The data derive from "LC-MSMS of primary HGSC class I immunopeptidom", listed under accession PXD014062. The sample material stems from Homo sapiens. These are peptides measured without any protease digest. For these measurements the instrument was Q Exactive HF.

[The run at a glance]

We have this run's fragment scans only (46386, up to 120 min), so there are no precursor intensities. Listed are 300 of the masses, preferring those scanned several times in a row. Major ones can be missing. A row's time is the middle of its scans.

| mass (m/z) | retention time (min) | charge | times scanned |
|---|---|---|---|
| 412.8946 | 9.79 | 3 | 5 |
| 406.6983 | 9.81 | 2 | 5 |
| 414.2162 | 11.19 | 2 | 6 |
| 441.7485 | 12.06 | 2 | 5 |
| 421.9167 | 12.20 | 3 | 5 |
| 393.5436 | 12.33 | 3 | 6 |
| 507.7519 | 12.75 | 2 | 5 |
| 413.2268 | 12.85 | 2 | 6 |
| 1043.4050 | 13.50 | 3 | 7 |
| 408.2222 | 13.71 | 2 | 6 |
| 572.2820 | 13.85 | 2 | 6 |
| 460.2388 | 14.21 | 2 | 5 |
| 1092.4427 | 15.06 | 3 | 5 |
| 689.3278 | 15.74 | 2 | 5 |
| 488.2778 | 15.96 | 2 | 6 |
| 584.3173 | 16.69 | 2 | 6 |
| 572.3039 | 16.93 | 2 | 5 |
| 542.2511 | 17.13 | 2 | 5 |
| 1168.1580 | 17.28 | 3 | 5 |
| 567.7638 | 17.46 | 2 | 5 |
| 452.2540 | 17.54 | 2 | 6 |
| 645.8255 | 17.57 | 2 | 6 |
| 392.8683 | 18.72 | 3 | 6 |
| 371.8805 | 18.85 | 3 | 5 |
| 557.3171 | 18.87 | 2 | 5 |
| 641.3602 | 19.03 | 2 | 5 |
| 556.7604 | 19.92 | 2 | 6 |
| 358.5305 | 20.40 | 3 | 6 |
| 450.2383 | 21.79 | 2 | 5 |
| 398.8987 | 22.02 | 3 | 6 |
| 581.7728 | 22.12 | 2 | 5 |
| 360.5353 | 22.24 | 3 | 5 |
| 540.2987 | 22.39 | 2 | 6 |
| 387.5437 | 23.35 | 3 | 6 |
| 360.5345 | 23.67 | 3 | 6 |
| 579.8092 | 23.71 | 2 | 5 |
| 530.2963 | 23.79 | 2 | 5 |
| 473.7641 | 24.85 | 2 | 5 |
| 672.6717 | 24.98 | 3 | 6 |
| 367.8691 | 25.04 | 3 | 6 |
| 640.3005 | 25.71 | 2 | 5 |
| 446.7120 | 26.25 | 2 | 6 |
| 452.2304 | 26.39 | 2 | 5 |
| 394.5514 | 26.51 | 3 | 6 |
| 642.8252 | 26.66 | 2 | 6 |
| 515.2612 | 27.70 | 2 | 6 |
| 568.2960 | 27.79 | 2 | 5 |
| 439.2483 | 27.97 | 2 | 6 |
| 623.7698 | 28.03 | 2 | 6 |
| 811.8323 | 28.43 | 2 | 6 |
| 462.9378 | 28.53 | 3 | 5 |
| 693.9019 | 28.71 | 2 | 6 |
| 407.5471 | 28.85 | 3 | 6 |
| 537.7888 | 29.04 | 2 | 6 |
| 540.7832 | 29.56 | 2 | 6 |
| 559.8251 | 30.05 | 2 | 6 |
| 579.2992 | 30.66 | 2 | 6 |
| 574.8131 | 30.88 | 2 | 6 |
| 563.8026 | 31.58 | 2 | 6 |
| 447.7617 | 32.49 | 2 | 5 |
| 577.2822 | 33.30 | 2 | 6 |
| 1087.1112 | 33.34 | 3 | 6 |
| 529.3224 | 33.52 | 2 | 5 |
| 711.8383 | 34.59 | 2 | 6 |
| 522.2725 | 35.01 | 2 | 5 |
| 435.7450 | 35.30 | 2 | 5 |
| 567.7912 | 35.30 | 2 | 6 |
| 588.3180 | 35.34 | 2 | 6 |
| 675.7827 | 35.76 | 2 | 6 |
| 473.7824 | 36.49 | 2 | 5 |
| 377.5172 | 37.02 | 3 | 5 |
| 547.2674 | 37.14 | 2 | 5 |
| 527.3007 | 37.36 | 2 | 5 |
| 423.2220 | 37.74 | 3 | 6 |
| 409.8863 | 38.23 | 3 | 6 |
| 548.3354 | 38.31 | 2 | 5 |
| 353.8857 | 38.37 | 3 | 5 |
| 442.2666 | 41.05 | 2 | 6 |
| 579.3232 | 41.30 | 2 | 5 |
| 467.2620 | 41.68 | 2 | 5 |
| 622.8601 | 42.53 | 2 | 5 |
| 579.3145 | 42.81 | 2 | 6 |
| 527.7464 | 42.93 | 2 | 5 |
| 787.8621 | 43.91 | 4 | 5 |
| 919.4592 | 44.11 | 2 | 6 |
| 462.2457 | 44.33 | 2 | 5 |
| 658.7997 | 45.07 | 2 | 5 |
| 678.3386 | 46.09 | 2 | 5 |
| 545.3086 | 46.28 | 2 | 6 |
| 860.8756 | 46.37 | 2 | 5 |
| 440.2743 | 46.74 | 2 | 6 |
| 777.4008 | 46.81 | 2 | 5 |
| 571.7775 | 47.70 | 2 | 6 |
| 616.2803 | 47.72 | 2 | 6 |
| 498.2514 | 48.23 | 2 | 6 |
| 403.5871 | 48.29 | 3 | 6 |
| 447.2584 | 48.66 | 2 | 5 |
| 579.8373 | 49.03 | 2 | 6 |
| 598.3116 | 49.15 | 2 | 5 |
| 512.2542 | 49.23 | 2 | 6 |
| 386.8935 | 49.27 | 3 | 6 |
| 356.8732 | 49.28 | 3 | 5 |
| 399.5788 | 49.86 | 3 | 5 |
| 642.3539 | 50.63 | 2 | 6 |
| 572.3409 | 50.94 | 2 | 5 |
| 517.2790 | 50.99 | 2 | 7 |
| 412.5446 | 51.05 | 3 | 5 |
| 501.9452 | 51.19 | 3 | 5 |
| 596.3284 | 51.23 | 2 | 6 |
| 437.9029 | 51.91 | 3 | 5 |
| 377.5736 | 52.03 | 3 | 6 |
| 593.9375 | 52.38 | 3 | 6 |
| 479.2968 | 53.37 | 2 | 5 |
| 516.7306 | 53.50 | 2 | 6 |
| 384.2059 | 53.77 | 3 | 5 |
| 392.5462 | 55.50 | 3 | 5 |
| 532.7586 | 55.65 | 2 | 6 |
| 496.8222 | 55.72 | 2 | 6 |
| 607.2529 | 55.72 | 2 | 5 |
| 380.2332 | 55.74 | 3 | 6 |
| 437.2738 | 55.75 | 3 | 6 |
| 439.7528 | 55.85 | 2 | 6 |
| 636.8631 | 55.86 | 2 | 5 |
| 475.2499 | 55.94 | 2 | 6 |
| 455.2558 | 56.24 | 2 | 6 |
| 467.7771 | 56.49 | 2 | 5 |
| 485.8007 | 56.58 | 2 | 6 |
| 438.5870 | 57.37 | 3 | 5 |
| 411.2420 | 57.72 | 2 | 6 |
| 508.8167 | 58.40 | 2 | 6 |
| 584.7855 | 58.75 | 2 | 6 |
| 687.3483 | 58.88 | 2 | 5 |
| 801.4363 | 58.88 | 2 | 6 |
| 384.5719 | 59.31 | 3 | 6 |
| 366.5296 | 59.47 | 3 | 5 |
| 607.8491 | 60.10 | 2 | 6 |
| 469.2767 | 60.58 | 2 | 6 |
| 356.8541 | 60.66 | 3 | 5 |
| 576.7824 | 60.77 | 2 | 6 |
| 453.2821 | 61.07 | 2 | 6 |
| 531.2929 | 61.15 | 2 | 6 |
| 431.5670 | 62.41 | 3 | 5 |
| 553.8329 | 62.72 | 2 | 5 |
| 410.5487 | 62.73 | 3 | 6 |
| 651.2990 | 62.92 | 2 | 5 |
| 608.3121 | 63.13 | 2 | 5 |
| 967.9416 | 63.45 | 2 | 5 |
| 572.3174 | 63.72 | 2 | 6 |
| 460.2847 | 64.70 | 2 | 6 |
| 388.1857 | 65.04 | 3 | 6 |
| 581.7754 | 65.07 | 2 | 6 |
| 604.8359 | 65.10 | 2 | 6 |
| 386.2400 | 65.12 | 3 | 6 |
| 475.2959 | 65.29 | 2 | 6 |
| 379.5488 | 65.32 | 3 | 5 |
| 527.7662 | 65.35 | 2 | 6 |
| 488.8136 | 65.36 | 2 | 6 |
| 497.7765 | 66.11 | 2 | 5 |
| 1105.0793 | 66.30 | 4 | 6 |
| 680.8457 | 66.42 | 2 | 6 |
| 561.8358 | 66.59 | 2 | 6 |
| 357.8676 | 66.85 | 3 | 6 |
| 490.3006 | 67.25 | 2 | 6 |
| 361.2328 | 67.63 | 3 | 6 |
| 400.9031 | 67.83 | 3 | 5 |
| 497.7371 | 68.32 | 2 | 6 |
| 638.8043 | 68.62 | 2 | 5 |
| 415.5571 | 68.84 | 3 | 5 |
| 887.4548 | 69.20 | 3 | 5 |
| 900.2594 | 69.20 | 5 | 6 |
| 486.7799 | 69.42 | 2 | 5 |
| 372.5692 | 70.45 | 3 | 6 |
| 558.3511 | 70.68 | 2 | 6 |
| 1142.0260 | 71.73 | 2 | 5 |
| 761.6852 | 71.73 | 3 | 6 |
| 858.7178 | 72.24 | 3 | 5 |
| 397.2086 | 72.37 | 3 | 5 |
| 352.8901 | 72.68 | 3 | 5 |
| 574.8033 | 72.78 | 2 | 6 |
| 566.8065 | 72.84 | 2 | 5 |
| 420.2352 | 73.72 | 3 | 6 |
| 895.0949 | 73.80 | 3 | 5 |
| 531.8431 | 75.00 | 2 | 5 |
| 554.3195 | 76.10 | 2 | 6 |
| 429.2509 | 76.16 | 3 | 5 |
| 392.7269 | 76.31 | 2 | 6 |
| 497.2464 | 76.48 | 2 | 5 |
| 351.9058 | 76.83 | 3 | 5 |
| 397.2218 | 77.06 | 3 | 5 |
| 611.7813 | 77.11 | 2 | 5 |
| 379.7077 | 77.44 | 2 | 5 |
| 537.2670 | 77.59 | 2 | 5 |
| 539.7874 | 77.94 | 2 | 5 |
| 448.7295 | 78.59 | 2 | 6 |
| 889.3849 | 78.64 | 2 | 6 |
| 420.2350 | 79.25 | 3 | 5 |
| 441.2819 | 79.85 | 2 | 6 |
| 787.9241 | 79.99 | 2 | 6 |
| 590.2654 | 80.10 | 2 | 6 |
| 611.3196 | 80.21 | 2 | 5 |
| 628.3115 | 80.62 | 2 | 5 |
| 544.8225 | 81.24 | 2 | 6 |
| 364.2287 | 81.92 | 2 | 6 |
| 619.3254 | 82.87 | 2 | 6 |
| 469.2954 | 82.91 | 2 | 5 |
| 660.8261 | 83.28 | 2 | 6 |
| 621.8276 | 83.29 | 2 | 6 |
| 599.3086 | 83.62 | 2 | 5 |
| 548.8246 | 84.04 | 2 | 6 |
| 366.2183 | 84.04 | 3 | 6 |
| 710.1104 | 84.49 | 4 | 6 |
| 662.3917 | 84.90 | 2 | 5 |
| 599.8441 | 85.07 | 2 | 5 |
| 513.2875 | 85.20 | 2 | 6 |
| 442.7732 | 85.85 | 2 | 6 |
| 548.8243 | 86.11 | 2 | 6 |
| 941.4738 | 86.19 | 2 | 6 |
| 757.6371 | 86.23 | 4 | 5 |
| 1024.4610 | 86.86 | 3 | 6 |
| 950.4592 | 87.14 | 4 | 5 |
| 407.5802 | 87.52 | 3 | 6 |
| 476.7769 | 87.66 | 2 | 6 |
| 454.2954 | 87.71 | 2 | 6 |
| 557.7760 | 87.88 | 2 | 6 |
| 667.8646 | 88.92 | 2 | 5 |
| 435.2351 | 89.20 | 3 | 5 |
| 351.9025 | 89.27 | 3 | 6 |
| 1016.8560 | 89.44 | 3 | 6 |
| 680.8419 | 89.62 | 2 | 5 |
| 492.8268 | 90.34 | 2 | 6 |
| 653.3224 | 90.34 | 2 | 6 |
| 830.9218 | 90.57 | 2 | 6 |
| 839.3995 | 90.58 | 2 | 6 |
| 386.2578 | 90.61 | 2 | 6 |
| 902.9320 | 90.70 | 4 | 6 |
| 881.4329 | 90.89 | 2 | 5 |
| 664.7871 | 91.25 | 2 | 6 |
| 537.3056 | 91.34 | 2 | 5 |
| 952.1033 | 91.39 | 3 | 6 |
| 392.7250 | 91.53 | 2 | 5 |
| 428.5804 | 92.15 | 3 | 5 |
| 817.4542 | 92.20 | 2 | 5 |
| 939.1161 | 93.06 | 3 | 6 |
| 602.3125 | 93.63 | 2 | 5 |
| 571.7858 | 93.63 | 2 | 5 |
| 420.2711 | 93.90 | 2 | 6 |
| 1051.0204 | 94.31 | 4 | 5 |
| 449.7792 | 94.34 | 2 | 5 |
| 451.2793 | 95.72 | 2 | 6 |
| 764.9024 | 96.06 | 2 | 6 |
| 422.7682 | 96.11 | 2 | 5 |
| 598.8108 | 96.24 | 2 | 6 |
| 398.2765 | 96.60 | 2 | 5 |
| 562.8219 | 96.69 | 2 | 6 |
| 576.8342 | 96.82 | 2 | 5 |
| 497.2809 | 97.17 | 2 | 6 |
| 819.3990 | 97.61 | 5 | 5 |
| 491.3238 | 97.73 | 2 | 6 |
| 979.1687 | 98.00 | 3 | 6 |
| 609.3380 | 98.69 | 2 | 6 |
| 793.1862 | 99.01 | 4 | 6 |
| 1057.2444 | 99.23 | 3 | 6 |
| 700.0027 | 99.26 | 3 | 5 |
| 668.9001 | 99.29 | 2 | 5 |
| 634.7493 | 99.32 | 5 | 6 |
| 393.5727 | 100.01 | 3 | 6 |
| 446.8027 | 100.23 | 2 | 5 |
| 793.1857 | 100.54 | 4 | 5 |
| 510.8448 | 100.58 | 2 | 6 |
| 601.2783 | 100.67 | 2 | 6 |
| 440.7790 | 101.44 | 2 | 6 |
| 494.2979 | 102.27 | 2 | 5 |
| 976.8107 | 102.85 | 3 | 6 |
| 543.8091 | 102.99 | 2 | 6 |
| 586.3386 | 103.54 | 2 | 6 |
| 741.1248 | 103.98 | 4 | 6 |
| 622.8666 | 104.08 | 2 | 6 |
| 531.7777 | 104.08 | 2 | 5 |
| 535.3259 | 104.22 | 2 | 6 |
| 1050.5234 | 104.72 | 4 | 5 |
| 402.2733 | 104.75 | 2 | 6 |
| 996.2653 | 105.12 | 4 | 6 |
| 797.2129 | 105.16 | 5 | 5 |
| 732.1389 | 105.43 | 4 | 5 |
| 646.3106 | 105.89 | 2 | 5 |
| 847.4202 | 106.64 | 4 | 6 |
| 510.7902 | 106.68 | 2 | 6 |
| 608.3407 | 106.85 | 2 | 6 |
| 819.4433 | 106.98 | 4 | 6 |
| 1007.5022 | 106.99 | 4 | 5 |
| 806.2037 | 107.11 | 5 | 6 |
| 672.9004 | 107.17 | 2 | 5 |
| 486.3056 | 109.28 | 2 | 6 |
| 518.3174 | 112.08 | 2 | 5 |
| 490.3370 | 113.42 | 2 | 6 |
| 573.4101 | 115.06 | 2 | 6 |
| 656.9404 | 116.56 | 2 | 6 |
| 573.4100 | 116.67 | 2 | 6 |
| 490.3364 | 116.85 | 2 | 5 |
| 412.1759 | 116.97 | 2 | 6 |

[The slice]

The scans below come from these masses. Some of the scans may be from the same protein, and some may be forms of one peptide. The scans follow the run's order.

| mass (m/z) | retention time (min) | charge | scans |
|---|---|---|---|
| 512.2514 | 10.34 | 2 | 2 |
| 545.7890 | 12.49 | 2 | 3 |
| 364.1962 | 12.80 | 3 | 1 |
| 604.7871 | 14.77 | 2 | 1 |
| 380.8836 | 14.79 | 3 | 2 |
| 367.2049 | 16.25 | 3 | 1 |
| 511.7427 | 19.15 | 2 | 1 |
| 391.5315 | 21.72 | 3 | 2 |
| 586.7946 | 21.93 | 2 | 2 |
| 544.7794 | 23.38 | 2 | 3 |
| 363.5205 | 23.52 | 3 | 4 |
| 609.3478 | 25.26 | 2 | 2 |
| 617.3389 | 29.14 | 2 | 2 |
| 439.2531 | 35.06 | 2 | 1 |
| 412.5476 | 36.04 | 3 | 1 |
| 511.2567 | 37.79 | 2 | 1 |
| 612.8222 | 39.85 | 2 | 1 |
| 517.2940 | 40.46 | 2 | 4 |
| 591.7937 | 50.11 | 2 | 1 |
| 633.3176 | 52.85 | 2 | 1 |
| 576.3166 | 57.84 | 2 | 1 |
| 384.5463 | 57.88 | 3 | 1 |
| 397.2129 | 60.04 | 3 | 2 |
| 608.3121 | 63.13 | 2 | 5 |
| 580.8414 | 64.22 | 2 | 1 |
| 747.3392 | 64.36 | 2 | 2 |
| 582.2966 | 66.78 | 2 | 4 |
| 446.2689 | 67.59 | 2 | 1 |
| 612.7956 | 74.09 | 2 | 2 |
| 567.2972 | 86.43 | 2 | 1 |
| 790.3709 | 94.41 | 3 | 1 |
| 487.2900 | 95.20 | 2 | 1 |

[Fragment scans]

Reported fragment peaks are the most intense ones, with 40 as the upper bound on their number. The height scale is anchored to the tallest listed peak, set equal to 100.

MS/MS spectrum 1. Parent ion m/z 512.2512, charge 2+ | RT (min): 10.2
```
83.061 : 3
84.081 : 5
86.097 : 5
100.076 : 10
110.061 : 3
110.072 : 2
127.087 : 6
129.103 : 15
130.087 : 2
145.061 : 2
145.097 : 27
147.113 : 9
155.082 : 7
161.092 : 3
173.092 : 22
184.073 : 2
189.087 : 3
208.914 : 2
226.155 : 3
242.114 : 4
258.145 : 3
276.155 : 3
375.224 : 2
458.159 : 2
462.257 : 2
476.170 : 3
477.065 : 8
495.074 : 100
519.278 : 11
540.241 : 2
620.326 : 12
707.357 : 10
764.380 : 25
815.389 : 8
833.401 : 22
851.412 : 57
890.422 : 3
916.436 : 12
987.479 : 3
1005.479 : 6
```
Rank 1: ATSGSTGSVEK
Conf.: 0.99
From: Histone-lysine N-methyltransferase NSD3 (NSD3, Q9BZ95)
Fragment ions:
* 147.113 = y1+
* 276.155 = y2+
* 375.224 = y3+
* 462.257 = y4+
* 519.278 = y5+
* 620.326 = y6+
* 707.357 = y7+
* 764.380 = y8+
* 851.412 = y9+
* 173.092 = b2+
* 129.103 = y1-H2O+
* 130.087 = y1-NH3+
* 258.145 = y2-H2O+
* 833.401 = y9-H2O+
* 155.082 = b2-H2O+
* 242.114 = b3-H2O+
* 145.097 = a2+
* 145.061 = internal SG
* 161.092 = internal TS-CO
* 189.087 = internal TS
* 84.081 = imm. K-NH3

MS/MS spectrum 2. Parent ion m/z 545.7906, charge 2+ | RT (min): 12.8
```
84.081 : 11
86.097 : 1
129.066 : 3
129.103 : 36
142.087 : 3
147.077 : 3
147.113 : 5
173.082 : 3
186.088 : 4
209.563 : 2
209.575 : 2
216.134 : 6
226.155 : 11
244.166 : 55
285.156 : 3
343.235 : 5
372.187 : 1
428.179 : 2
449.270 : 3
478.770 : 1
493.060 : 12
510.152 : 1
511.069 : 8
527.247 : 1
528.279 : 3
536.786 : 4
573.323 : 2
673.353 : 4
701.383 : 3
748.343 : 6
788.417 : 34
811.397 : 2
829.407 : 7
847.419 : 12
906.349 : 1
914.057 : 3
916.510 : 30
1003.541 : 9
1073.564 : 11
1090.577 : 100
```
Rank 1: SSKSQTEVPK
Conf.: 0.99
From: Proliferation marker protein Ki-67 (MKI67, P46013)
Fragment ions:
* 147.113 = y1+
* 244.166 = y2+
* 343.235 = y3+
* 573.323 = y5+
* 701.383 = y6+
* 788.417 = y7+
* 916.510 = y8+
* 1003.541 = y9+
* 748.343 = b7+
* 847.419 = b8+
* 129.103 = y1-H2O+
* 226.155 = y2-H2O+
* 285.156 = b3-H2O+
* 372.187 = b4-H2O+
* 829.407 = b8-H2O+
* 147.077 = a2+
* 536.786 = precursor-H2O++
* 1090.577 = precursor+
* 216.134 = internal SK
* 84.081 = imm. K-NH3

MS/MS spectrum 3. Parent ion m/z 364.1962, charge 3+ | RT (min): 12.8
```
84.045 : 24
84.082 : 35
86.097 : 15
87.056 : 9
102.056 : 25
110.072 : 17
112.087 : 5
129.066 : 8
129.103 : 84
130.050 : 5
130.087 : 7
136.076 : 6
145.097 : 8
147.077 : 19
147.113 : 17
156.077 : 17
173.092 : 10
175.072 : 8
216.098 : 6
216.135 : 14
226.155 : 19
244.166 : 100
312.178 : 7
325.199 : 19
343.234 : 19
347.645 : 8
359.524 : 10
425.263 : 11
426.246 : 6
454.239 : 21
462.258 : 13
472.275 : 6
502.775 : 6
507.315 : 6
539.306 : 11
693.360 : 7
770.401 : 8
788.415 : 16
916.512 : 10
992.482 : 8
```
Same neutral mass as scan 2, at another charge and at about the same time. Shared peaks include that scan's y1+, y2+, y3+, y7+ and y8+.
Rank 1: SSKSQTEVPK
Conf.: 0.99
From: Proliferation marker protein Ki-67 (MKI67, P46013)
Fragment ions:
* 147.113 = y1+
* 244.166 = y2+
* 343.234 = y3+
* 472.275 = y4+
* 788.415 = y7+
* 916.512 = y8+
* 175.072 = b2+
* 129.103 = y1-H2O+
* 130.087 = y1-NH3+
* 226.155 = y2-H2O+
* 770.401 = y7-H2O+
* 147.077 = a2+
* 84.045 = imm. E-H2O
* 84.082 = imm. K-NH3
* 102.056 = imm. E

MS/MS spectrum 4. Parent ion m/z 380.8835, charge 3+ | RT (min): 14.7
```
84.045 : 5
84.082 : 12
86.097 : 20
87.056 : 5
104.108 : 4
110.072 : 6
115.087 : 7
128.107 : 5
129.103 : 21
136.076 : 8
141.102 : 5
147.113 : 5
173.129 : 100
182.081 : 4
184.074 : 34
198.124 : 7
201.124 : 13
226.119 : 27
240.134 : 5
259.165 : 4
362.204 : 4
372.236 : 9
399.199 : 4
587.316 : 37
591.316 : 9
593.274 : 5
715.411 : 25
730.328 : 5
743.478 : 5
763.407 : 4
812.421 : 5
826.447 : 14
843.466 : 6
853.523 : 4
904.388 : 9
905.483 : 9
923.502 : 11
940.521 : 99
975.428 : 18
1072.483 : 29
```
Rank 1: SIPQKPQTNK
Conf.: 0.99
From: Ubiquitin-associated protein 2-like (UBAP2L, Q14157)
Fragment ions:
* 147.113 = y1+
* 362.204 = y3+
* 587.316 = y5+
* 715.411 = y6+
* 843.466 = y7+
* 940.521 = y8+
* 201.124 = b2+
* 129.103 = y1-H2O+
* 826.447 = y7-NH3+
* 923.502 = y8-NH3+
* 173.129 = a2+
* 198.124 = internal PQ-CO
* 226.119 = internal PQ
* 84.045 = imm. Q-NH3
* 84.082 = imm. K-NH3
* 86.097 = imm. L/I
* 87.056 = imm. N

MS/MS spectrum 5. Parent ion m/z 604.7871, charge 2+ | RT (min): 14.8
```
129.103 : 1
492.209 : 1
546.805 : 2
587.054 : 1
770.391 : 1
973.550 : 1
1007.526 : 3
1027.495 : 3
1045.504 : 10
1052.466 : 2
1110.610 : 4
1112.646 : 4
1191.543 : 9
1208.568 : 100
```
Rank 1: RQAEREQEY
Conf.: 0.90
From: Misshapen-like kinase 1 (MINK1, Q8N4C8)
Fragment ions:
* 1052.466 = y8+
* 770.391 = b6+
* 1027.495 = b8+
* 1208.568 = precursor+

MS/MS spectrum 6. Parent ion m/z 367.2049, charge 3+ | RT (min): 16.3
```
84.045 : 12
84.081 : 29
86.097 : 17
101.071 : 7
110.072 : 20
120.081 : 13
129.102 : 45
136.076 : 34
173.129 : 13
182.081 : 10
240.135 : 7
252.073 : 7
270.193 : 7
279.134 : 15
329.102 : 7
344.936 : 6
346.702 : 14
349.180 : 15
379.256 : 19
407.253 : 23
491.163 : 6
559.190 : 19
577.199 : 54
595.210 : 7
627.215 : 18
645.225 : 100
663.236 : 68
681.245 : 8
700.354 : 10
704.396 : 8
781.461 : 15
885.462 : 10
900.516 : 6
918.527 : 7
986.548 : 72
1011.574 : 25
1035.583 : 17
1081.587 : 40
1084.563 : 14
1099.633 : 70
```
Rank 1: RIHTGQKPY
Conf.: 0.50
Lower-ranked matches: RLHTGQKPY (prob. 0.50)
I/L variants: identical fragment masses.
From: Zinc finger protein 765 (ZNF765, Q7L2R6) (or a close relative)
Fragment ions (top candidate):
* 182.081 = y1+
* 279.134 = y2+
* 270.193 = b2+
* 407.253 = b3+
* 918.527 = b8+
* 900.516 = b8-H2O+
* 379.256 = a3+
* 84.045 = imm. Q-NH3
* 84.081 = imm. K-NH3
* 86.097 = imm. L/I
* 101.071 = imm. Q
* 110.072 = imm. H
* 136.076 = imm. Y

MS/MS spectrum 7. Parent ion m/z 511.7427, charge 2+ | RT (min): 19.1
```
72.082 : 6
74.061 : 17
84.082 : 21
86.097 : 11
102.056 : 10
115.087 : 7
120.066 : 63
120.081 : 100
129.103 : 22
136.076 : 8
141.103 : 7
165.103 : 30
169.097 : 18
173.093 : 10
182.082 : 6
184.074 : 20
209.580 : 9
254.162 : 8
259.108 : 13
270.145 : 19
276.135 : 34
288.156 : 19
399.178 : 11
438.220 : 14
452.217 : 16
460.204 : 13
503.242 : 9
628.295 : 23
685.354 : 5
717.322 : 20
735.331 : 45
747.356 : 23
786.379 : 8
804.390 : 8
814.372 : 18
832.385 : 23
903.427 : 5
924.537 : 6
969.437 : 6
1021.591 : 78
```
Rank 1: FQKEDSPAT
Conf.: 0.95
From: Ubiquitin carboxyl-terminal hydrolase 33 (USP33, Q8TEY7)
Fragment ions:
* 120.066 = y1+
* 288.156 = y3+
* 747.356 = y7+
* 276.135 = b2+
* 735.331 = b6+
* 832.385 = b7+
* 903.427 = b8+
* 452.217 = b8++
* 102.056 = y1-H2O+
* 173.093 = y2-H2O+
* 270.145 = y3-H2O+
* 259.108 = b2-NH3+
* 717.322 = b6-H2O+
* 814.372 = b7-H2O+
* 804.390 = a7+
* 141.103 = internal PA-CO
* 169.097 = internal PA
* 460.204 = internal KEDS
* 74.061 = imm. T
* 84.082 = imm. K-NH3
* 120.081 = imm. F

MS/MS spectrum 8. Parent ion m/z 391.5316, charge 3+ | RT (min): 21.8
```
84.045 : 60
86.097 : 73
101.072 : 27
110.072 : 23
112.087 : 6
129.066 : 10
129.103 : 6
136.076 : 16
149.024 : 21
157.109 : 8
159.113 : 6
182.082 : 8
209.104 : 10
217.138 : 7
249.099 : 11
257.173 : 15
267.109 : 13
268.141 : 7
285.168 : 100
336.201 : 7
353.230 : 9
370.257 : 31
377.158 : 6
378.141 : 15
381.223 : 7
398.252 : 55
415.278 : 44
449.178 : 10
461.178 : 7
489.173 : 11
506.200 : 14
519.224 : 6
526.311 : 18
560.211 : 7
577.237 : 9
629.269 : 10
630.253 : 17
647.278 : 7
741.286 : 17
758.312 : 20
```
Rank 1: RQLQQEHAY
Conf.: 0.98
From: Misshapen-like kinase 1 (MINK1, Q8N4C8)
Fragment ions:
* 182.082 = y1+
* 519.224 = y4+
* 647.278 = y5+
* 285.168 = b2+
* 398.252 = b3+
* 526.311 = b4+
* 629.269 = y5-H2O+
* 630.253 = y5-NH3+
* 758.312 = y6-NH3+
* 268.141 = b2-NH3+
* 381.223 = b3-NH3+
* 257.173 = a2+
* 370.257 = a3+
* 209.104 = internal HA
* 249.099 = internal EH-H2O
* 267.109 = internal EH
* 84.045 = imm. E-H2O
* 86.097 = imm. L/I
* 101.072 = imm. Q
* 110.072 = imm. H
* 112.087 = imm. R-NH3
* 136.076 = imm. Y

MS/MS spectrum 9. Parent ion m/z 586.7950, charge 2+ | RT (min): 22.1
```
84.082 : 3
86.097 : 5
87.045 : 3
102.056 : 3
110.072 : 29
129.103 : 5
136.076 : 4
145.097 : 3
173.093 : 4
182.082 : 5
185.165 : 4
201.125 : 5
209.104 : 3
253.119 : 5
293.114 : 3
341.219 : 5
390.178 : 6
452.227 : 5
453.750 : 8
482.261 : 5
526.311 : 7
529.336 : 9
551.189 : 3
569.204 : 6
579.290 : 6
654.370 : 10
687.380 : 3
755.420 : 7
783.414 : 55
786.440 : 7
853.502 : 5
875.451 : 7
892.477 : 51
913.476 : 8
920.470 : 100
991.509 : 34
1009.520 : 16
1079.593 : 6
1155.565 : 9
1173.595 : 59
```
Rank 1: RQLQQEHAY
Conf.: 0.99
From: Misshapen-like kinase 1 (MINK1, Q8N4C8)
Fragment ions:
* 182.082 = y1+
* 253.119 = y2+
* 390.178 = y3+
* 526.311 = b4+
* 654.370 = b5+
* 783.414 = b6+
* 920.470 = b7+
* 991.509 = b8+
* 452.227 = b7-NH3++
* 755.420 = a6+
* 892.477 = a7+
* 209.104 = internal HA
* 86.097 = imm. L/I
* 102.056 = imm. E
* 110.072 = imm. H
* 136.076 = imm. Y

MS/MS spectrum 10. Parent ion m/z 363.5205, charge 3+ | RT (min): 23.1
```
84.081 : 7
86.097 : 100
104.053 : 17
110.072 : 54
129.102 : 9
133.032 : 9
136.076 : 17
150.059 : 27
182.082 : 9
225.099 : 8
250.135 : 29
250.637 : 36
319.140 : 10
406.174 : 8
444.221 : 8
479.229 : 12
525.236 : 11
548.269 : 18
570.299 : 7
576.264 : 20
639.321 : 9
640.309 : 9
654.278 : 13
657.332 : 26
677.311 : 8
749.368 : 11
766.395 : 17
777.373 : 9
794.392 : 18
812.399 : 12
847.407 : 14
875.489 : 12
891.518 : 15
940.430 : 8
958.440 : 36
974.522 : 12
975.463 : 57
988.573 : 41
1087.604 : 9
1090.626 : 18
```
Rank 1: LQREGVSHY
Conf.: 0.99
From: GPI-anchor transamidase component PIGT (PIGT, Q969N2)
Fragment ions:
* 182.082 = y1+
* 319.140 = y2+
* 406.174 = y3+
* 847.407 = y7+
* 975.463 = y8+
* 958.440 = y8-NH3+
* 479.229 = y8-H2O++
* 225.099 = internal SH
* 86.097 = imm. L/I
* 110.072 = imm. H
* 136.076 = imm. Y

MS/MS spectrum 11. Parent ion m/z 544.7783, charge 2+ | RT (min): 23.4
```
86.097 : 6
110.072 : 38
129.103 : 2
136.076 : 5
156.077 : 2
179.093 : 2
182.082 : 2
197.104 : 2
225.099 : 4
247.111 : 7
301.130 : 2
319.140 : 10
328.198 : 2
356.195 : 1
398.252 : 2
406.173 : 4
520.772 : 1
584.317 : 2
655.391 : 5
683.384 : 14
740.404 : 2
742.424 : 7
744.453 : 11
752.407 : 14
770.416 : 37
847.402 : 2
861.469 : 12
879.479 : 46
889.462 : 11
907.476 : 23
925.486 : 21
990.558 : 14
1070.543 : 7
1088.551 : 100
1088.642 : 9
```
The same neutral mass as scan 10, at another charge and at about the same time. The peaks in common include scan 10's y1+, y2+, y3+ and y7+.
Rank 1: LQREGVSHY
Conf.: 0.99
From: GPI-anchor transamidase component PIGT (PIGT, Q969N2)
Fragment ions:
* 182.082 = y1+
* 319.140 = y2+
* 406.173 = y3+
* 847.402 = y7+
* 398.252 = b3+
* 584.317 = b5+
* 683.384 = b6+
* 770.416 = b7+
* 907.476 = b8+
* 301.130 = y2-H2O+
* 752.407 = b7-H2O+
* 889.462 = b8-H2O+
* 655.391 = a6+
* 742.424 = a7+
* 879.479 = a8+
* 1088.551 = precursor+
* 86.097 = imm. L/I
* 110.072 = imm. H
* 136.076 = imm. Y

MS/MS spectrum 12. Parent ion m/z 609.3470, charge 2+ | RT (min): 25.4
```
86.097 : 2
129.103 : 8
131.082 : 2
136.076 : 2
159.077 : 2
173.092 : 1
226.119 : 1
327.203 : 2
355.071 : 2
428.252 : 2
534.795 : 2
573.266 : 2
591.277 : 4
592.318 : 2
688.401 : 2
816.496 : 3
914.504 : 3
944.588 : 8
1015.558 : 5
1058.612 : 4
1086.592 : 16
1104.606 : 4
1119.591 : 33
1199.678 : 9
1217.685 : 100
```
Rank 1: SADKKRVETAL
Conf.: 0.99
From: 1-phosphatidylinositol 4,5-bisphosphate phosphodiesterase beta-3 (PLCB3, Q01970)
Fragment ions:
* 688.401 = y6+
* 816.496 = y7+
* 944.588 = y8+
* 159.077 = b2+
* 914.504 = b8+
* 1015.558 = b9+
* 1086.592 = b10+
* 534.795 = b10-H2O++
* 131.082 = a2+
* 1217.685 = precursor+
* 86.097 = imm. L/I

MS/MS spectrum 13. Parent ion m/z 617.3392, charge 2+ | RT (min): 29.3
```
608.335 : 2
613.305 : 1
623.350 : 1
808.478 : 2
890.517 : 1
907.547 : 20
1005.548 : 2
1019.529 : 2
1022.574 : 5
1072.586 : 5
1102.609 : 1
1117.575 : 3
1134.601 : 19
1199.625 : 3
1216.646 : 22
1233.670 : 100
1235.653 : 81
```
Rank 1: NPDYRKRVSV
Conf.: 0.60
From: Junction plakoglobin (JUP, P14923), if the peptide is right
Fragment ions:
* 907.547 = y7+
* 1022.574 = y8+
* 890.517 = y7-NH3+
* 1005.548 = y8-NH3+
* 1102.609 = y9-NH3+
* 608.335 = precursor-H2O++
* 1233.670 = precursor+

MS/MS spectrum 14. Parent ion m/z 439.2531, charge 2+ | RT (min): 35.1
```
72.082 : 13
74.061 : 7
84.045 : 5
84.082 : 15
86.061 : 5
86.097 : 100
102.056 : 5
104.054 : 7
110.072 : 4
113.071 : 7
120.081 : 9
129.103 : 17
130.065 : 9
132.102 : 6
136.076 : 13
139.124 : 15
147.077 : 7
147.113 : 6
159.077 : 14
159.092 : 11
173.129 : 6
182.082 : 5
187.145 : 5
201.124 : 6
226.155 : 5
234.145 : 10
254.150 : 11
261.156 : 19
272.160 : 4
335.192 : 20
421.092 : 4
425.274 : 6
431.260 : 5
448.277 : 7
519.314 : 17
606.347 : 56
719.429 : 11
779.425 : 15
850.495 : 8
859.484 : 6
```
Rank 1: GTISAITSK
Conf.: 0.99
From: Mucin-4 (MUC4, Q99102)
Fragment ions:
* 147.113 = y1+
* 234.145 = y2+
* 335.192 = y3+
* 448.277 = y4+
* 519.314 = y5+
* 606.347 = y6+
* 719.429 = y7+
* 159.077 = b2+
* 272.160 = b3+
* 129.103 = y1-H2O+
* 254.150 = b3-H2O+
* 173.129 = internal IS-CO
* 201.124 = internal IS
* 74.061 = imm. T
* 84.082 = imm. K-NH3
* 86.097 = imm. L/I

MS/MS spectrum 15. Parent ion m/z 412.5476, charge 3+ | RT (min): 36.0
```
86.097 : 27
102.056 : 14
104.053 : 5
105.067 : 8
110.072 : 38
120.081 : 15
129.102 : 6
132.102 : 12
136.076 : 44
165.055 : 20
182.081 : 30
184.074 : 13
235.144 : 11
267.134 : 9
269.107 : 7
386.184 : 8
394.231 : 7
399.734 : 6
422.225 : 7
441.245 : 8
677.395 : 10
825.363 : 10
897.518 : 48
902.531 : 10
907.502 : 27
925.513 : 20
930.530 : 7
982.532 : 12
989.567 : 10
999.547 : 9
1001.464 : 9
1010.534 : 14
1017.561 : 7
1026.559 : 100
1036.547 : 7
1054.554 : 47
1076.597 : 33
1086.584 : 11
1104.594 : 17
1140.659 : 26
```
Rank 1: RQHVRFTEY
Conf.: 0.99
From: Mitochondrial import inner membrane translocase subunit Tim21 (TIMM21, Q9BVV7)
Fragment ions:
* 182.081 = y1+
* 422.225 = b3+
* 677.395 = b5+
* 925.513 = b7+
* 1054.554 = b8+
* 907.502 = b7-H2O+
* 1036.547 = b8-H2O+
* 394.231 = a3+
* 897.518 = a7+
* 1026.559 = a8+
* 102.056 = imm. E
* 110.072 = imm. H
* 120.081 = imm. F
* 136.076 = imm. Y

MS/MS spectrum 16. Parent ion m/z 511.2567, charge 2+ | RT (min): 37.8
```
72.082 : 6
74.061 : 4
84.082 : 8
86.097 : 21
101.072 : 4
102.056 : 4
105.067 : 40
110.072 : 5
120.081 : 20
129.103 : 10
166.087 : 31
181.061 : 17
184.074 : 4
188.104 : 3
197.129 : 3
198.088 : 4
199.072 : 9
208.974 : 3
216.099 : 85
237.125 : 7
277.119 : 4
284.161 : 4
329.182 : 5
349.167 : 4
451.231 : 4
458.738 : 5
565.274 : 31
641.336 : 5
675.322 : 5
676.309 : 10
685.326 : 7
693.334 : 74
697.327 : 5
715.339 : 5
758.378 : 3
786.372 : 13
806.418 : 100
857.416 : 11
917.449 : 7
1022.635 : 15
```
Rank 1: SQIQNREF
Conf.: 0.95
From: Antiviral innate immune response receptor RIG-I (RIGI, O95786)
Fragment ions:
* 166.087 = y1+
* 451.231 = y3+
* 565.274 = y4+
* 693.334 = y5+
* 806.418 = y6+
* 216.099 = b2+
* 329.182 = b3+
* 277.119 = y2-H2O+
* 675.322 = y5-H2O+
* 676.309 = y5-NH3+
* 917.449 = y7-NH3+
* 458.738 = y7-H2O++
* 198.088 = b2-H2O+
* 199.072 = b2-NH3+
* 188.104 = a2+
* 86.097 = imm. L/I
* 101.072 = imm. Q
* 102.056 = imm. E
* 120.081 = imm. F

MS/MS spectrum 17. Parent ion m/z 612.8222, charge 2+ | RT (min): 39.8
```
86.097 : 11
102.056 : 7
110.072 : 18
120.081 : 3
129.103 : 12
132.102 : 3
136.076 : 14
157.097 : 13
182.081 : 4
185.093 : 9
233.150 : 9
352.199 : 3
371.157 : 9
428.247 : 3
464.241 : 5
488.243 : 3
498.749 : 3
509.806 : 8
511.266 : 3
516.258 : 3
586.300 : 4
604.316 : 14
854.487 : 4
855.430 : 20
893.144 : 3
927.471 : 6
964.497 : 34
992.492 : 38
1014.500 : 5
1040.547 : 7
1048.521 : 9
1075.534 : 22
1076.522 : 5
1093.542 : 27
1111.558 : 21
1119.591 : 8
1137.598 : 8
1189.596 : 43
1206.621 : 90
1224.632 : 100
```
Rank 1: SPADLRTNHTL
Conf.: 0.99
From: E3 ubiquitin-protein ligase TRIM35 (TRIM35, Q9UPQ4)
Fragment ions:
* 132.102 = y1+
* 233.150 = y2+
* 854.487 = y7+
* 1040.547 = y9+
* 1137.598 = y10+
* 185.093 = b2+
* 371.157 = b4+
* 855.430 = b8+
* 992.492 = b9+
* 1093.542 = b10+
* 352.199 = y3-H2O+
* 1119.591 = y10-H2O+
* 1075.534 = b10-H2O+
* 1076.522 = b10-NH3+
* 157.097 = a2+
* 964.497 = a9+
* 1224.632 = precursor+
* 86.097 = imm. L/I
* 110.072 = imm. H

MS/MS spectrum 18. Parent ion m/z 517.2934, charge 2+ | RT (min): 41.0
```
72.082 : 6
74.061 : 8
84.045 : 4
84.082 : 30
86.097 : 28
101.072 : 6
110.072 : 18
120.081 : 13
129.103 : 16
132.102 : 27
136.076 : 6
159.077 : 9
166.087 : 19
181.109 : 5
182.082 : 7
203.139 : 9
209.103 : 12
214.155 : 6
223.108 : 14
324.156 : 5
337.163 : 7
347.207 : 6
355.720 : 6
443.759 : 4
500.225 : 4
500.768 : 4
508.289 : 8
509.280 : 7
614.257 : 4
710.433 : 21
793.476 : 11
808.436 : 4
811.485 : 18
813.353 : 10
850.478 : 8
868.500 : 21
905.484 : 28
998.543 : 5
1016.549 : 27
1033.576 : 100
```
Rank 1: KPRSLQTGF
Conf.: 0.99
From: RNA-binding protein 38 (RBM38, Q9H0Z9)
Fragment ions:
* 166.087 = y1+
* 223.108 = y2+
* 324.156 = y3+
* 808.436 = y7+
* 905.484 = y8+
* 710.433 = b6+
* 355.720 = b6++
* 811.485 = b7+
* 868.500 = b8+
* 347.207 = b6-NH3++
* 793.476 = b7-H2O+
* 508.289 = precursor-H2O++
* 1033.576 = precursor+
* 74.061 = imm. T
* 84.045 = imm. Q-NH3
* 84.082 = imm. K-NH3
* 86.097 = imm. L/I
* 101.072 = imm. Q
* 120.081 = imm. F

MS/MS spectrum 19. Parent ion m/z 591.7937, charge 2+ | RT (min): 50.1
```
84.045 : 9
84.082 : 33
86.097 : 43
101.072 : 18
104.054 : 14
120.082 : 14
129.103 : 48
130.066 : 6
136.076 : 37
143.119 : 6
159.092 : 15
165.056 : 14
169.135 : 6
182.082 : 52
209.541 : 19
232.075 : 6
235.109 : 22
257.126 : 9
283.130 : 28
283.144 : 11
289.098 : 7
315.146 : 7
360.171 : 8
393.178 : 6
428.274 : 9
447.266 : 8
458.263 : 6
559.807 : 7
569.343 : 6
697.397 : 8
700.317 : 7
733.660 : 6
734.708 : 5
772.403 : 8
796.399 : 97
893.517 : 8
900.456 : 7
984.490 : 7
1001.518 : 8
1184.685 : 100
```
Rank 1: KVTEWQQTY
Conf.: 0.99
From: Junction plakoglobin (JUP, P14923)
Fragment ions:
* 182.082 = y1+
* 283.130 = y2+
* 458.263 = b4+
* 772.403 = b6+
* 900.456 = b7+
* 393.178 = y3-H2O+
* 984.490 = b8-NH3+
* 84.045 = imm. E-H2O
* 84.082 = imm. K-NH3
* 101.072 = imm. Q
* 136.076 = imm. Y
* 159.092 = imm. W

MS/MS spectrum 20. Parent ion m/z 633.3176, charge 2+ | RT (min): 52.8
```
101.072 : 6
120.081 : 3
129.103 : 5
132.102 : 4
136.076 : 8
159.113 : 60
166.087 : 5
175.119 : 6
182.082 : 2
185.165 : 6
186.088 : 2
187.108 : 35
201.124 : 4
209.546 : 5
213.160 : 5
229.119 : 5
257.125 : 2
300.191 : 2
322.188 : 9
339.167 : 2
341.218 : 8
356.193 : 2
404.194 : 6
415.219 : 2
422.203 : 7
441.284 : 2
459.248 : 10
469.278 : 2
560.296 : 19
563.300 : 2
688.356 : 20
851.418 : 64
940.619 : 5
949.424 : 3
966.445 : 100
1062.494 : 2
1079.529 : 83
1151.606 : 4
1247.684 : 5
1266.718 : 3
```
Rank 1: SVIDYQTHFR
Conf.: 0.99
From: Transmembrane emp24 domain-containing protein 7 (TMED7, Q9Y3B3)
Fragment ions:
* 175.119 = y1+
* 322.188 = y2+
* 459.248 = y3+
* 560.296 = y4+
* 688.356 = y5+
* 851.418 = y6+
* 966.445 = y7+
* 1079.529 = y8+
* 187.108 = b2+
* 300.191 = b3+
* 415.219 = b4+
* 949.424 = y7-NH3+
* 1062.494 = y8-NH3+
* 159.113 = a2+
* 185.165 = internal VI-CO
* 201.124 = internal ID-CO
* 213.160 = internal VI
* 229.119 = internal ID
* 101.072 = imm. Q
* 120.081 = imm. F
* 136.076 = imm. Y

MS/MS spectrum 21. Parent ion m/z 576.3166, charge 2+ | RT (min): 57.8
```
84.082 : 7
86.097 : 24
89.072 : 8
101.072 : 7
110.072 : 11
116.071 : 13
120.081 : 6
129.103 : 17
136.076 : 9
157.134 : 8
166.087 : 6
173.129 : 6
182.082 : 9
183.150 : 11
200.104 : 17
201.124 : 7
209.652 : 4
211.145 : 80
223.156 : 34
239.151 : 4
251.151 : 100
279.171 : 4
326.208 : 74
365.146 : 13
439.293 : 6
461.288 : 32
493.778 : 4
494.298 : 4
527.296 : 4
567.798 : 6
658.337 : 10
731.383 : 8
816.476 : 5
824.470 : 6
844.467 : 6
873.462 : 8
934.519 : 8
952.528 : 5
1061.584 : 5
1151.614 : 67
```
Rank 1: AQQKAMKSLF
Conf.: 0.99
From: Cleavage and polyadenylation specificity factor subunit 2 (CPSF2, Q9P2I0)
Fragment ions:
* 166.087 = y1+
* 279.171 = y2+
* 494.298 = y4+
* 824.470 = y7+
* 952.528 = y8+
* 200.104 = b2+
* 527.296 = b5+
* 658.337 = b6+
* 873.462 = b8+
* 493.778 = b9++
* 934.519 = y8-H2O+
* 84.082 = imm. K-NH3
* 86.097 = imm. L/I
* 101.072 = imm. Q
* 120.081 = imm. F

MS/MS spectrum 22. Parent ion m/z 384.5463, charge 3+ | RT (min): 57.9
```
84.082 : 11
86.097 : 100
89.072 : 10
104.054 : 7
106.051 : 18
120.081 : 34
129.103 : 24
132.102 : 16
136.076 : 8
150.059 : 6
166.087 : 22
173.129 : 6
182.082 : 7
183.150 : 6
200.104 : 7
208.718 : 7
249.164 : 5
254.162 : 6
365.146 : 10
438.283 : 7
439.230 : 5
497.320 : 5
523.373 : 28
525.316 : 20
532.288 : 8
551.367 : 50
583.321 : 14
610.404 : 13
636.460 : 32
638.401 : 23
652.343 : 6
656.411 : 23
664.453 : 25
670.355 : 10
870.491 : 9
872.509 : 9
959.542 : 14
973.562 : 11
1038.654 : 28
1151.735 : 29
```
Rank 1: AQQKAMKSLF
Conf.: 0.60
From: Cleavage and polyadenylation specificity factor subunit 2 (CPSF2, Q9P2I0), if the peptide is right
Fragment ions:
* 166.087 = y1+
* 200.104 = b2+
* 532.288 = y9-NH3++
* 439.230 = b4-NH3+
* 84.082 = imm. K-NH3
* 86.097 = imm. L/I
* 104.054 = imm. M
* 120.081 = imm. F

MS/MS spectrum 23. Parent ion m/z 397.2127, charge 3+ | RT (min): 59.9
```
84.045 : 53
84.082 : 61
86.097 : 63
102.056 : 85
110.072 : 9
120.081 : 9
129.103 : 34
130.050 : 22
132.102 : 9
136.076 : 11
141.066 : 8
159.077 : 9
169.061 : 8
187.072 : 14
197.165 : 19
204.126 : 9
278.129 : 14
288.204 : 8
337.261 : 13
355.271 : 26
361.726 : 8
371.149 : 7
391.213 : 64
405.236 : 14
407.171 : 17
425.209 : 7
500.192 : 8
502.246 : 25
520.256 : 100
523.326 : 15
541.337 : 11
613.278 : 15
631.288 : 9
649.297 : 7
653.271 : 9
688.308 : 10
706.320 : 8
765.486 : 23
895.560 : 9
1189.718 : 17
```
Rank 1: KLLEGEECRL
Conf.: 0.65
Lower-ranked matches: KLLEGEECRI (prob. 0.35)
I/L variants: identical fragment masses.
From: Keratin, type II cytoskeletal 5 (KRT5, P13647) (or a close relative), a common contaminant
Fragment ions (top candidate):
* 132.102 = y1+
* 288.204 = y2+
* 391.213 = y3+
* 520.256 = y4+
* 649.297 = y5+
* 706.320 = y6+
* 355.271 = b3+
* 541.337 = b5+
* 502.246 = y4-H2O+
* 631.288 = y5-H2O+
* 688.308 = y6-H2O+
* 337.261 = b3-H2O+
* 523.326 = b5-H2O+
* 159.077 = internal EG-CO
* 169.061 = internal EG-H2O
* 187.072 = internal EG
* 84.045 = imm. E-H2O
* 84.082 = imm. K-NH3
* 86.097 = imm. L/I
* 102.056 = imm. E

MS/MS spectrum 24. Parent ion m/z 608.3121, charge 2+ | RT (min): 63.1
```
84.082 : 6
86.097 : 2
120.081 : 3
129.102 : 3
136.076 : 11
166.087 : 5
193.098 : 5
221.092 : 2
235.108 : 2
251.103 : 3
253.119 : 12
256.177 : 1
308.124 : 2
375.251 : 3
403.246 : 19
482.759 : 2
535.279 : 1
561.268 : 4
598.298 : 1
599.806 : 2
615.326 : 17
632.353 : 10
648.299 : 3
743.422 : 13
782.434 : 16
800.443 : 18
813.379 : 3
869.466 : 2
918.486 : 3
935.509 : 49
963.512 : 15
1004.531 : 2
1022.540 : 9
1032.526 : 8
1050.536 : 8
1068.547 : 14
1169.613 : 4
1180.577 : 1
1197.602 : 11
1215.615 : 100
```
Rank 1: RVFPDKGYSF
Conf.: 0.99
From: Cytotoxic granule associated RNA binding protein TIA1 (TIA1, P31483)
Fragment ions:
* 166.087 = y1+
* 253.119 = y2+
* 813.379 = y7+
* 256.177 = b2+
* 403.246 = b3+
* 615.326 = b5+
* 743.422 = b6+
* 800.443 = b7+
* 963.512 = b8+
* 1050.536 = b9+
* 235.108 = y2-H2O+
* 598.298 = b5-NH3+
* 782.434 = b7-H2O+
* 1032.526 = b9-H2O+
* 375.251 = a3+
* 935.509 = a8+
* 1022.540 = a9+
* 1215.615 = precursor+
* 308.124 = internal GYS
* 561.268 = internal PDKGY
* 648.299 = internal PDKGYS
* 84.082 = imm. K-NH3
* 120.081 = imm. F
* 136.076 = imm. Y

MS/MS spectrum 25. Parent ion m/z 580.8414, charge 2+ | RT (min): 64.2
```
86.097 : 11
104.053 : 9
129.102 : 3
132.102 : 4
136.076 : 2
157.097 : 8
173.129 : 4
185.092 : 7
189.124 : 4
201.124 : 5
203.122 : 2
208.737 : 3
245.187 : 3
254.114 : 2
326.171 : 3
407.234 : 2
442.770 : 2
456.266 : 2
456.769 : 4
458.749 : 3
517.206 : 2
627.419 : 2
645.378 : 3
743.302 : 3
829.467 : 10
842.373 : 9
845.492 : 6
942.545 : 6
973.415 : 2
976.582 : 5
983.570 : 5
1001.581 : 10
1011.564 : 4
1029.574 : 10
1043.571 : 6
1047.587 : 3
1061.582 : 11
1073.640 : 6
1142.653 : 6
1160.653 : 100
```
Rank 1: SPSMKKAVSLI
Conf.: 0.99
From: COMM domain-containing protein 10 (COMMD10, Q9Y6G5)
Fragment ions:
* 132.102 = y1+
* 245.187 = y2+
* 976.582 = y9+
* 1073.640 = y10+
* 185.092 = b2+
* 829.467 = b8+
* 458.749 = b9++
* 1029.574 = b10+
* 254.114 = b3-H2O+
* 1011.564 = b10-H2O+
* 157.097 = a2+
* 1001.581 = a10+
* 86.097 = imm. L/I
* 104.053 = imm. M

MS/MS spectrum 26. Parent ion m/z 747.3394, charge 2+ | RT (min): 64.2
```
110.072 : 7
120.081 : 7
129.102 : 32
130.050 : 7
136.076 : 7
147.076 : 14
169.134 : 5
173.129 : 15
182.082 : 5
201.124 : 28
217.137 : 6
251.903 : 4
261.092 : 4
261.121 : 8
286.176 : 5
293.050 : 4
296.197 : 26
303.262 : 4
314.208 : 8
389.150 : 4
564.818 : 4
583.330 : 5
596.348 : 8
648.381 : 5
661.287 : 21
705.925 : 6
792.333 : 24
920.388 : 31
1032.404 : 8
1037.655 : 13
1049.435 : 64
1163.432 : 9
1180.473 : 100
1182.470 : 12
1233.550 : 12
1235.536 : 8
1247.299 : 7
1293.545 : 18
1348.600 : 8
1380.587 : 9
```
Rank 1: ISIMEQMRDENQ
Conf.: 0.99
From: Inositol hexakisphosphate kinase 1 (IP6K1, Q92551)
Fragment ions:
* 147.076 = y1+
* 261.121 = y2+
* 661.287 = y5+
* 792.333 = y6+
* 920.388 = y7+
* 1049.435 = y8+
* 1180.473 = y9+
* 1293.545 = y10+
* 1380.587 = y11+
* 201.124 = b2+
* 314.208 = b3+
* 1233.550 = b10+
* 130.050 = y1-NH3+
* 1032.404 = y8-NH3+
* 1163.432 = y9-NH3+
* 296.197 = b3-H2O+
* 173.129 = a2+
* 261.092 = internal ME
* 389.150 = internal MEQ

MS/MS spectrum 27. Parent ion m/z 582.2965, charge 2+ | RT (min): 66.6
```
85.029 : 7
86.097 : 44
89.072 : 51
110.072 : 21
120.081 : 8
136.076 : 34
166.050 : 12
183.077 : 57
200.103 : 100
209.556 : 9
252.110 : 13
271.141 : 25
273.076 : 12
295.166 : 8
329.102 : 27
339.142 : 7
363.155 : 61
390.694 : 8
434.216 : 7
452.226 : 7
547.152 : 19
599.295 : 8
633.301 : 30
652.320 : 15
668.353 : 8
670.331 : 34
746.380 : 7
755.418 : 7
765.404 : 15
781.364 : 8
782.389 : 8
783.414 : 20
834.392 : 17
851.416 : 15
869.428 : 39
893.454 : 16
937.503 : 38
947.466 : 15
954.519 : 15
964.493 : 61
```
Rank 1: AQAFIHNSLY
Conf.: 0.99
From: U3 small nucleolar RNA-associated protein NOL7 (NOL7, Q9UMY1)
Fragment ions:
* 295.166 = y2+
* 633.301 = y5+
* 746.380 = y6+
* 893.454 = y7+
* 964.493 = y8+
* 200.103 = b2+
* 271.141 = b3+
* 668.353 = b6+
* 782.389 = b7+
* 869.428 = b8+
* 947.466 = y8-NH3+
* 183.077 = b2-NH3+
* 851.416 = b8-H2O+
* 252.110 = internal HN
* 339.142 = internal HNS
* 452.226 = internal IHNS
* 86.097 = imm. L/I
* 110.072 = imm. H
* 120.081 = imm. F
* 136.076 = imm. Y

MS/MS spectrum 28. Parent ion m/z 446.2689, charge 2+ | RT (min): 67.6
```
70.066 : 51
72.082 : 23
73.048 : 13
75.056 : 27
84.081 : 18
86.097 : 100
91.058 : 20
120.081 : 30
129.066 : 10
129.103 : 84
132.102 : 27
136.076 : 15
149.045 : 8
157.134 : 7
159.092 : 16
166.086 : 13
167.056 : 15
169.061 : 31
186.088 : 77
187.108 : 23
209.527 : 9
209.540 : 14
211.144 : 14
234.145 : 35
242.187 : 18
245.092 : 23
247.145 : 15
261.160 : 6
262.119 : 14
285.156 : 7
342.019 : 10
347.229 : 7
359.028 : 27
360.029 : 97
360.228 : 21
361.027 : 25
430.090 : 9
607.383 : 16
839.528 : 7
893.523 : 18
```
Rank 1: GQVFLLKS
Conf.: 0.60
From: Transmembrane emp24 domain-containing protein 7 (TMED7, Q9Y3B3), if the peptide is right
Fragment ions:
* 234.145 = y2+
* 347.229 = y3+
* 607.383 = y5+
* 186.088 = b2+
* 285.156 = b3+
* 169.061 = b2-NH3+
* 360.228 = internal VFL
* 72.082 = imm. V
* 84.081 = imm. K-NH3
* 86.097 = imm. L/I
* 120.081 = imm. F

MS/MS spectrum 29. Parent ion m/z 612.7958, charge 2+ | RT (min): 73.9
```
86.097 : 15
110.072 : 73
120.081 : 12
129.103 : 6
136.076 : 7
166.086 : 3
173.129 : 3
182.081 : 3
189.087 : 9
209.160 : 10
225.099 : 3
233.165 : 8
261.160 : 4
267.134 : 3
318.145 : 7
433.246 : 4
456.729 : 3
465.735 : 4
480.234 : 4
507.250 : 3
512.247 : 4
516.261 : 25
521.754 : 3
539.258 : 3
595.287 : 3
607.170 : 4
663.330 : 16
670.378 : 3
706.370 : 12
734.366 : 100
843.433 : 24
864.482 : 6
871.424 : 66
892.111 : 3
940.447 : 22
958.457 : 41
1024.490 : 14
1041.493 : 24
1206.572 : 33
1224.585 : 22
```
Rank 1: RMIDFAHSTF
Conf.: 0.99
From: Inositol hexakisphosphate kinase 1 (IP6K1, Q92551)
Fragment ions:
* 166.086 = y1+
* 267.134 = y2+
* 516.261 = b4+
* 663.330 = b5+
* 734.366 = b6+
* 871.424 = b7+
* 958.457 = b8+
* 940.447 = b8-H2O+
* 1041.493 = b9-H2O+
* 706.370 = a6+
* 843.433 = a7+
* 1224.585 = precursor+
* 189.087 = internal ST
* 225.099 = internal HS
* 86.097 = imm. L/I
* 110.072 = imm. H
* 120.081 = imm. F

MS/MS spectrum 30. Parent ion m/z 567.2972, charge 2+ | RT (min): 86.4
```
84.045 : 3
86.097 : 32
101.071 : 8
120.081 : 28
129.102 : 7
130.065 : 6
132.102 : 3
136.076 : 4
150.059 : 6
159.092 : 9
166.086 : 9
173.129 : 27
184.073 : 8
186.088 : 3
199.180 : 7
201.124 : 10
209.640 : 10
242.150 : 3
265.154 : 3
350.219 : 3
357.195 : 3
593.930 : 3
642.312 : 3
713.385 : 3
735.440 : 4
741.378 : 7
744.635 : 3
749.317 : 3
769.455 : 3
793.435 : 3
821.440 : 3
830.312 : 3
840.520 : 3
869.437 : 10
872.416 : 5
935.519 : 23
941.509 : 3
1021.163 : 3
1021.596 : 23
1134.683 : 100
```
Rank 1: GQRNWVQVF
Conf.: 0.99
From: Transmembrane protein 19 (TMEM19, Q96HH6)
Fragment ions:
* 166.086 = y1+
* 265.154 = y2+
* 186.088 = b2+
* 642.312 = b5+
* 741.378 = b6+
* 869.437 = b7+
* 713.385 = a6+
* 84.045 = imm. Q-NH3
* 101.071 = imm. Q
* 120.081 = imm. F
* 159.092 = imm. W

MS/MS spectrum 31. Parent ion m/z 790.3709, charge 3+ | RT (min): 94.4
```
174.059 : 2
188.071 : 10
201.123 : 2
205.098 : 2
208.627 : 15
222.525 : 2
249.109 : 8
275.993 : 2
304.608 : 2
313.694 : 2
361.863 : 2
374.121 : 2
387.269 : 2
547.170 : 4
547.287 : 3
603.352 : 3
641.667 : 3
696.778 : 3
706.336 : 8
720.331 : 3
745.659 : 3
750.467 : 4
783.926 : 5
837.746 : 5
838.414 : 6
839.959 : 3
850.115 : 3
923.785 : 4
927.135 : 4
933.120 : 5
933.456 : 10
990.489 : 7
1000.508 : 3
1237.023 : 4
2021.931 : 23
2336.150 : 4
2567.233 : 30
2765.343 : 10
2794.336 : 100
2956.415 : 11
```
Rank 1: [Acetyl]-MEDEMPKTLYVGNLSRDVTE
Conf.: 0.90
From: Cytotoxic granule associated RNA binding protein TIA1 (TIA1, P31483)
Fragment ions:
* 249.109 = y2+
* 706.336 = y6+
* 933.456 = y8+
* 990.489 = y9+
* 174.059 = b1+
* 547.170 = b4+
* 2021.931 = b17+

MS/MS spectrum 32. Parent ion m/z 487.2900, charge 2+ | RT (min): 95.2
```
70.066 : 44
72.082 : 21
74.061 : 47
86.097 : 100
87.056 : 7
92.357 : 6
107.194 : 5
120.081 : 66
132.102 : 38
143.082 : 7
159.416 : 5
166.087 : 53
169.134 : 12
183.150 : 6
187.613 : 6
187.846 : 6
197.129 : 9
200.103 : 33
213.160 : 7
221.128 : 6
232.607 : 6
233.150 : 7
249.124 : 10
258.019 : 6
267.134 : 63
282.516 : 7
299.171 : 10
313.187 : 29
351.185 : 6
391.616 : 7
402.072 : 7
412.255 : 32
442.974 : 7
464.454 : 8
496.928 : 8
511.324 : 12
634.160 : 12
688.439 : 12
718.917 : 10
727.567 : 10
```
Rank 1: AQIVVPVTF
Conf.: 0.99
From: Zinc finger protein 343 (ZNF343, Q6P1L6)
Fragment ions:
* 166.087 = y1+
* 267.134 = y2+
* 200.103 = b2+
* 313.187 = b3+
* 412.255 = b4+
* 511.324 = b5+
* 249.124 = y2-H2O+
* 169.134 = internal VP-CO
* 197.129 = internal VP
* 213.160 = internal IV
* 70.066 = imm. P
* 72.082 = imm. V
* 74.061 = imm. T
* 86.097 = imm. L/I
* 120.081 = imm. F

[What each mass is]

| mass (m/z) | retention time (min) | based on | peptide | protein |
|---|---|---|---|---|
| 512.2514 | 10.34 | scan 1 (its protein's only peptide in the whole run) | ATSGSTGSVEK | NSD3 (rests on one peptide) |
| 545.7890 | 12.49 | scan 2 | SSKSQTEVPK | MKI67 |
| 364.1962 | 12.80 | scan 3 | SSKSQTEVPK | MKI67 |
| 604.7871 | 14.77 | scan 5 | RQAEREQEY | MINK1 |
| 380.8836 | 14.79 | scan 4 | SIPQKPQTNK | UBAP2L |
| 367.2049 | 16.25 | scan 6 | RIHTGQKPY (I or L uncertain) | ZNF765 (or a close relative) |
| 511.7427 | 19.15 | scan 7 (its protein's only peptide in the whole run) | FQKEDSPAT | USP33 (rests on one peptide) |
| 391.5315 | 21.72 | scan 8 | RQLQQEHAY | MINK1 |
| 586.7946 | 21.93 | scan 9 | RQLQQEHAY | MINK1 |
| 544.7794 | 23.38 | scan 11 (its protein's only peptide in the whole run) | LQREGVSHY | PIGT (rests on one peptide) |
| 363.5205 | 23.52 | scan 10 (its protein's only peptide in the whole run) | LQREGVSHY | PIGT (rests on one peptide) |
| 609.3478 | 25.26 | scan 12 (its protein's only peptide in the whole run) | SADKKRVETAL | PLCB3 (rests on one peptide) |
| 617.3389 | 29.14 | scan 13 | NPDYRKRVSV (uncertain) | JUP, if the peptide is right |
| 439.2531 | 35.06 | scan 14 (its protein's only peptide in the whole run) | GTISAITSK | MUC4 (rests on one peptide) |
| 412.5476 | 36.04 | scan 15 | RQHVRFTEY | TIMM21 |
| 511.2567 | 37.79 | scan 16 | SQIQNREF | RIGI |
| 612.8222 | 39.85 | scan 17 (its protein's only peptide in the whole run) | SPADLRTNHTL | TRIM35 (rests on one peptide) |
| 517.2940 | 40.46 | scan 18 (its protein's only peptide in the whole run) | KPRSLQTGF | RBM38 (rests on one peptide) |
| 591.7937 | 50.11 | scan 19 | KVTEWQQTY | JUP |
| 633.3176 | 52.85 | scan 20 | SVIDYQTHFR | TMED7 |
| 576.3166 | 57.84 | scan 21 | AQQKAMKSLF | CPSF2 |
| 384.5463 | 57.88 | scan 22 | AQQKAMKSLF (uncertain) | CPSF2, if the peptide is right |
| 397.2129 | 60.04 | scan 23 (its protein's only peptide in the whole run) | KLLEGEECRL (I or L uncertain) | KRT5 (or a close relative), a contaminant (rests on one peptide) |
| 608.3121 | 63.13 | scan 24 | RVFPDKGYSF | TIA1 |
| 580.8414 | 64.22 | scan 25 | SPSMKKAVSLI | COMMD10 |
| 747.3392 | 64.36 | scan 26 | ISIMEQMRDENQ | IP6K1 |
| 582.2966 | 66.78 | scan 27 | AQAFIHNSLY | NOL7 |
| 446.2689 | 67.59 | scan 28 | GQVFLLKS (uncertain) | TMED7, if the peptide is right |
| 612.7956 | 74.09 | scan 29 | RMIDFAHSTF | IP6K1 |
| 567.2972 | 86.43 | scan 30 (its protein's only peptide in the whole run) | GQRNWVQVF | TMEM19 (rests on one peptide) |
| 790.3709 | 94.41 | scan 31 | [Acetyl]-MEDEMPKTLYVGNLSRDVTE | TIA1 |
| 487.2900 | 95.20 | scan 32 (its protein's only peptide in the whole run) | AQIVVPVTF | ZNF343 (rests on one peptide) |

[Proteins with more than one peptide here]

- Scans 5, 8 and 9: 2 peptides of Misshapen-like kinase 1 (MINK1, Q8N4C8). These scans cover residues 443-451 and 467-475 of its 1332 residues.
- Scans 24 and 31: 2 peptides of Cytotoxic granule associated RNA binding protein TIA1 (TIA1, P31483). These scans cover residues 1-20 and 244-253 of its 386 residues.
- Scans 26 and 29: 2 peptides of Inositol hexakisphosphate kinase 1 (IP6K1, Q92551). These scans cover residues 396-405 and 430-441 of its 441 residues.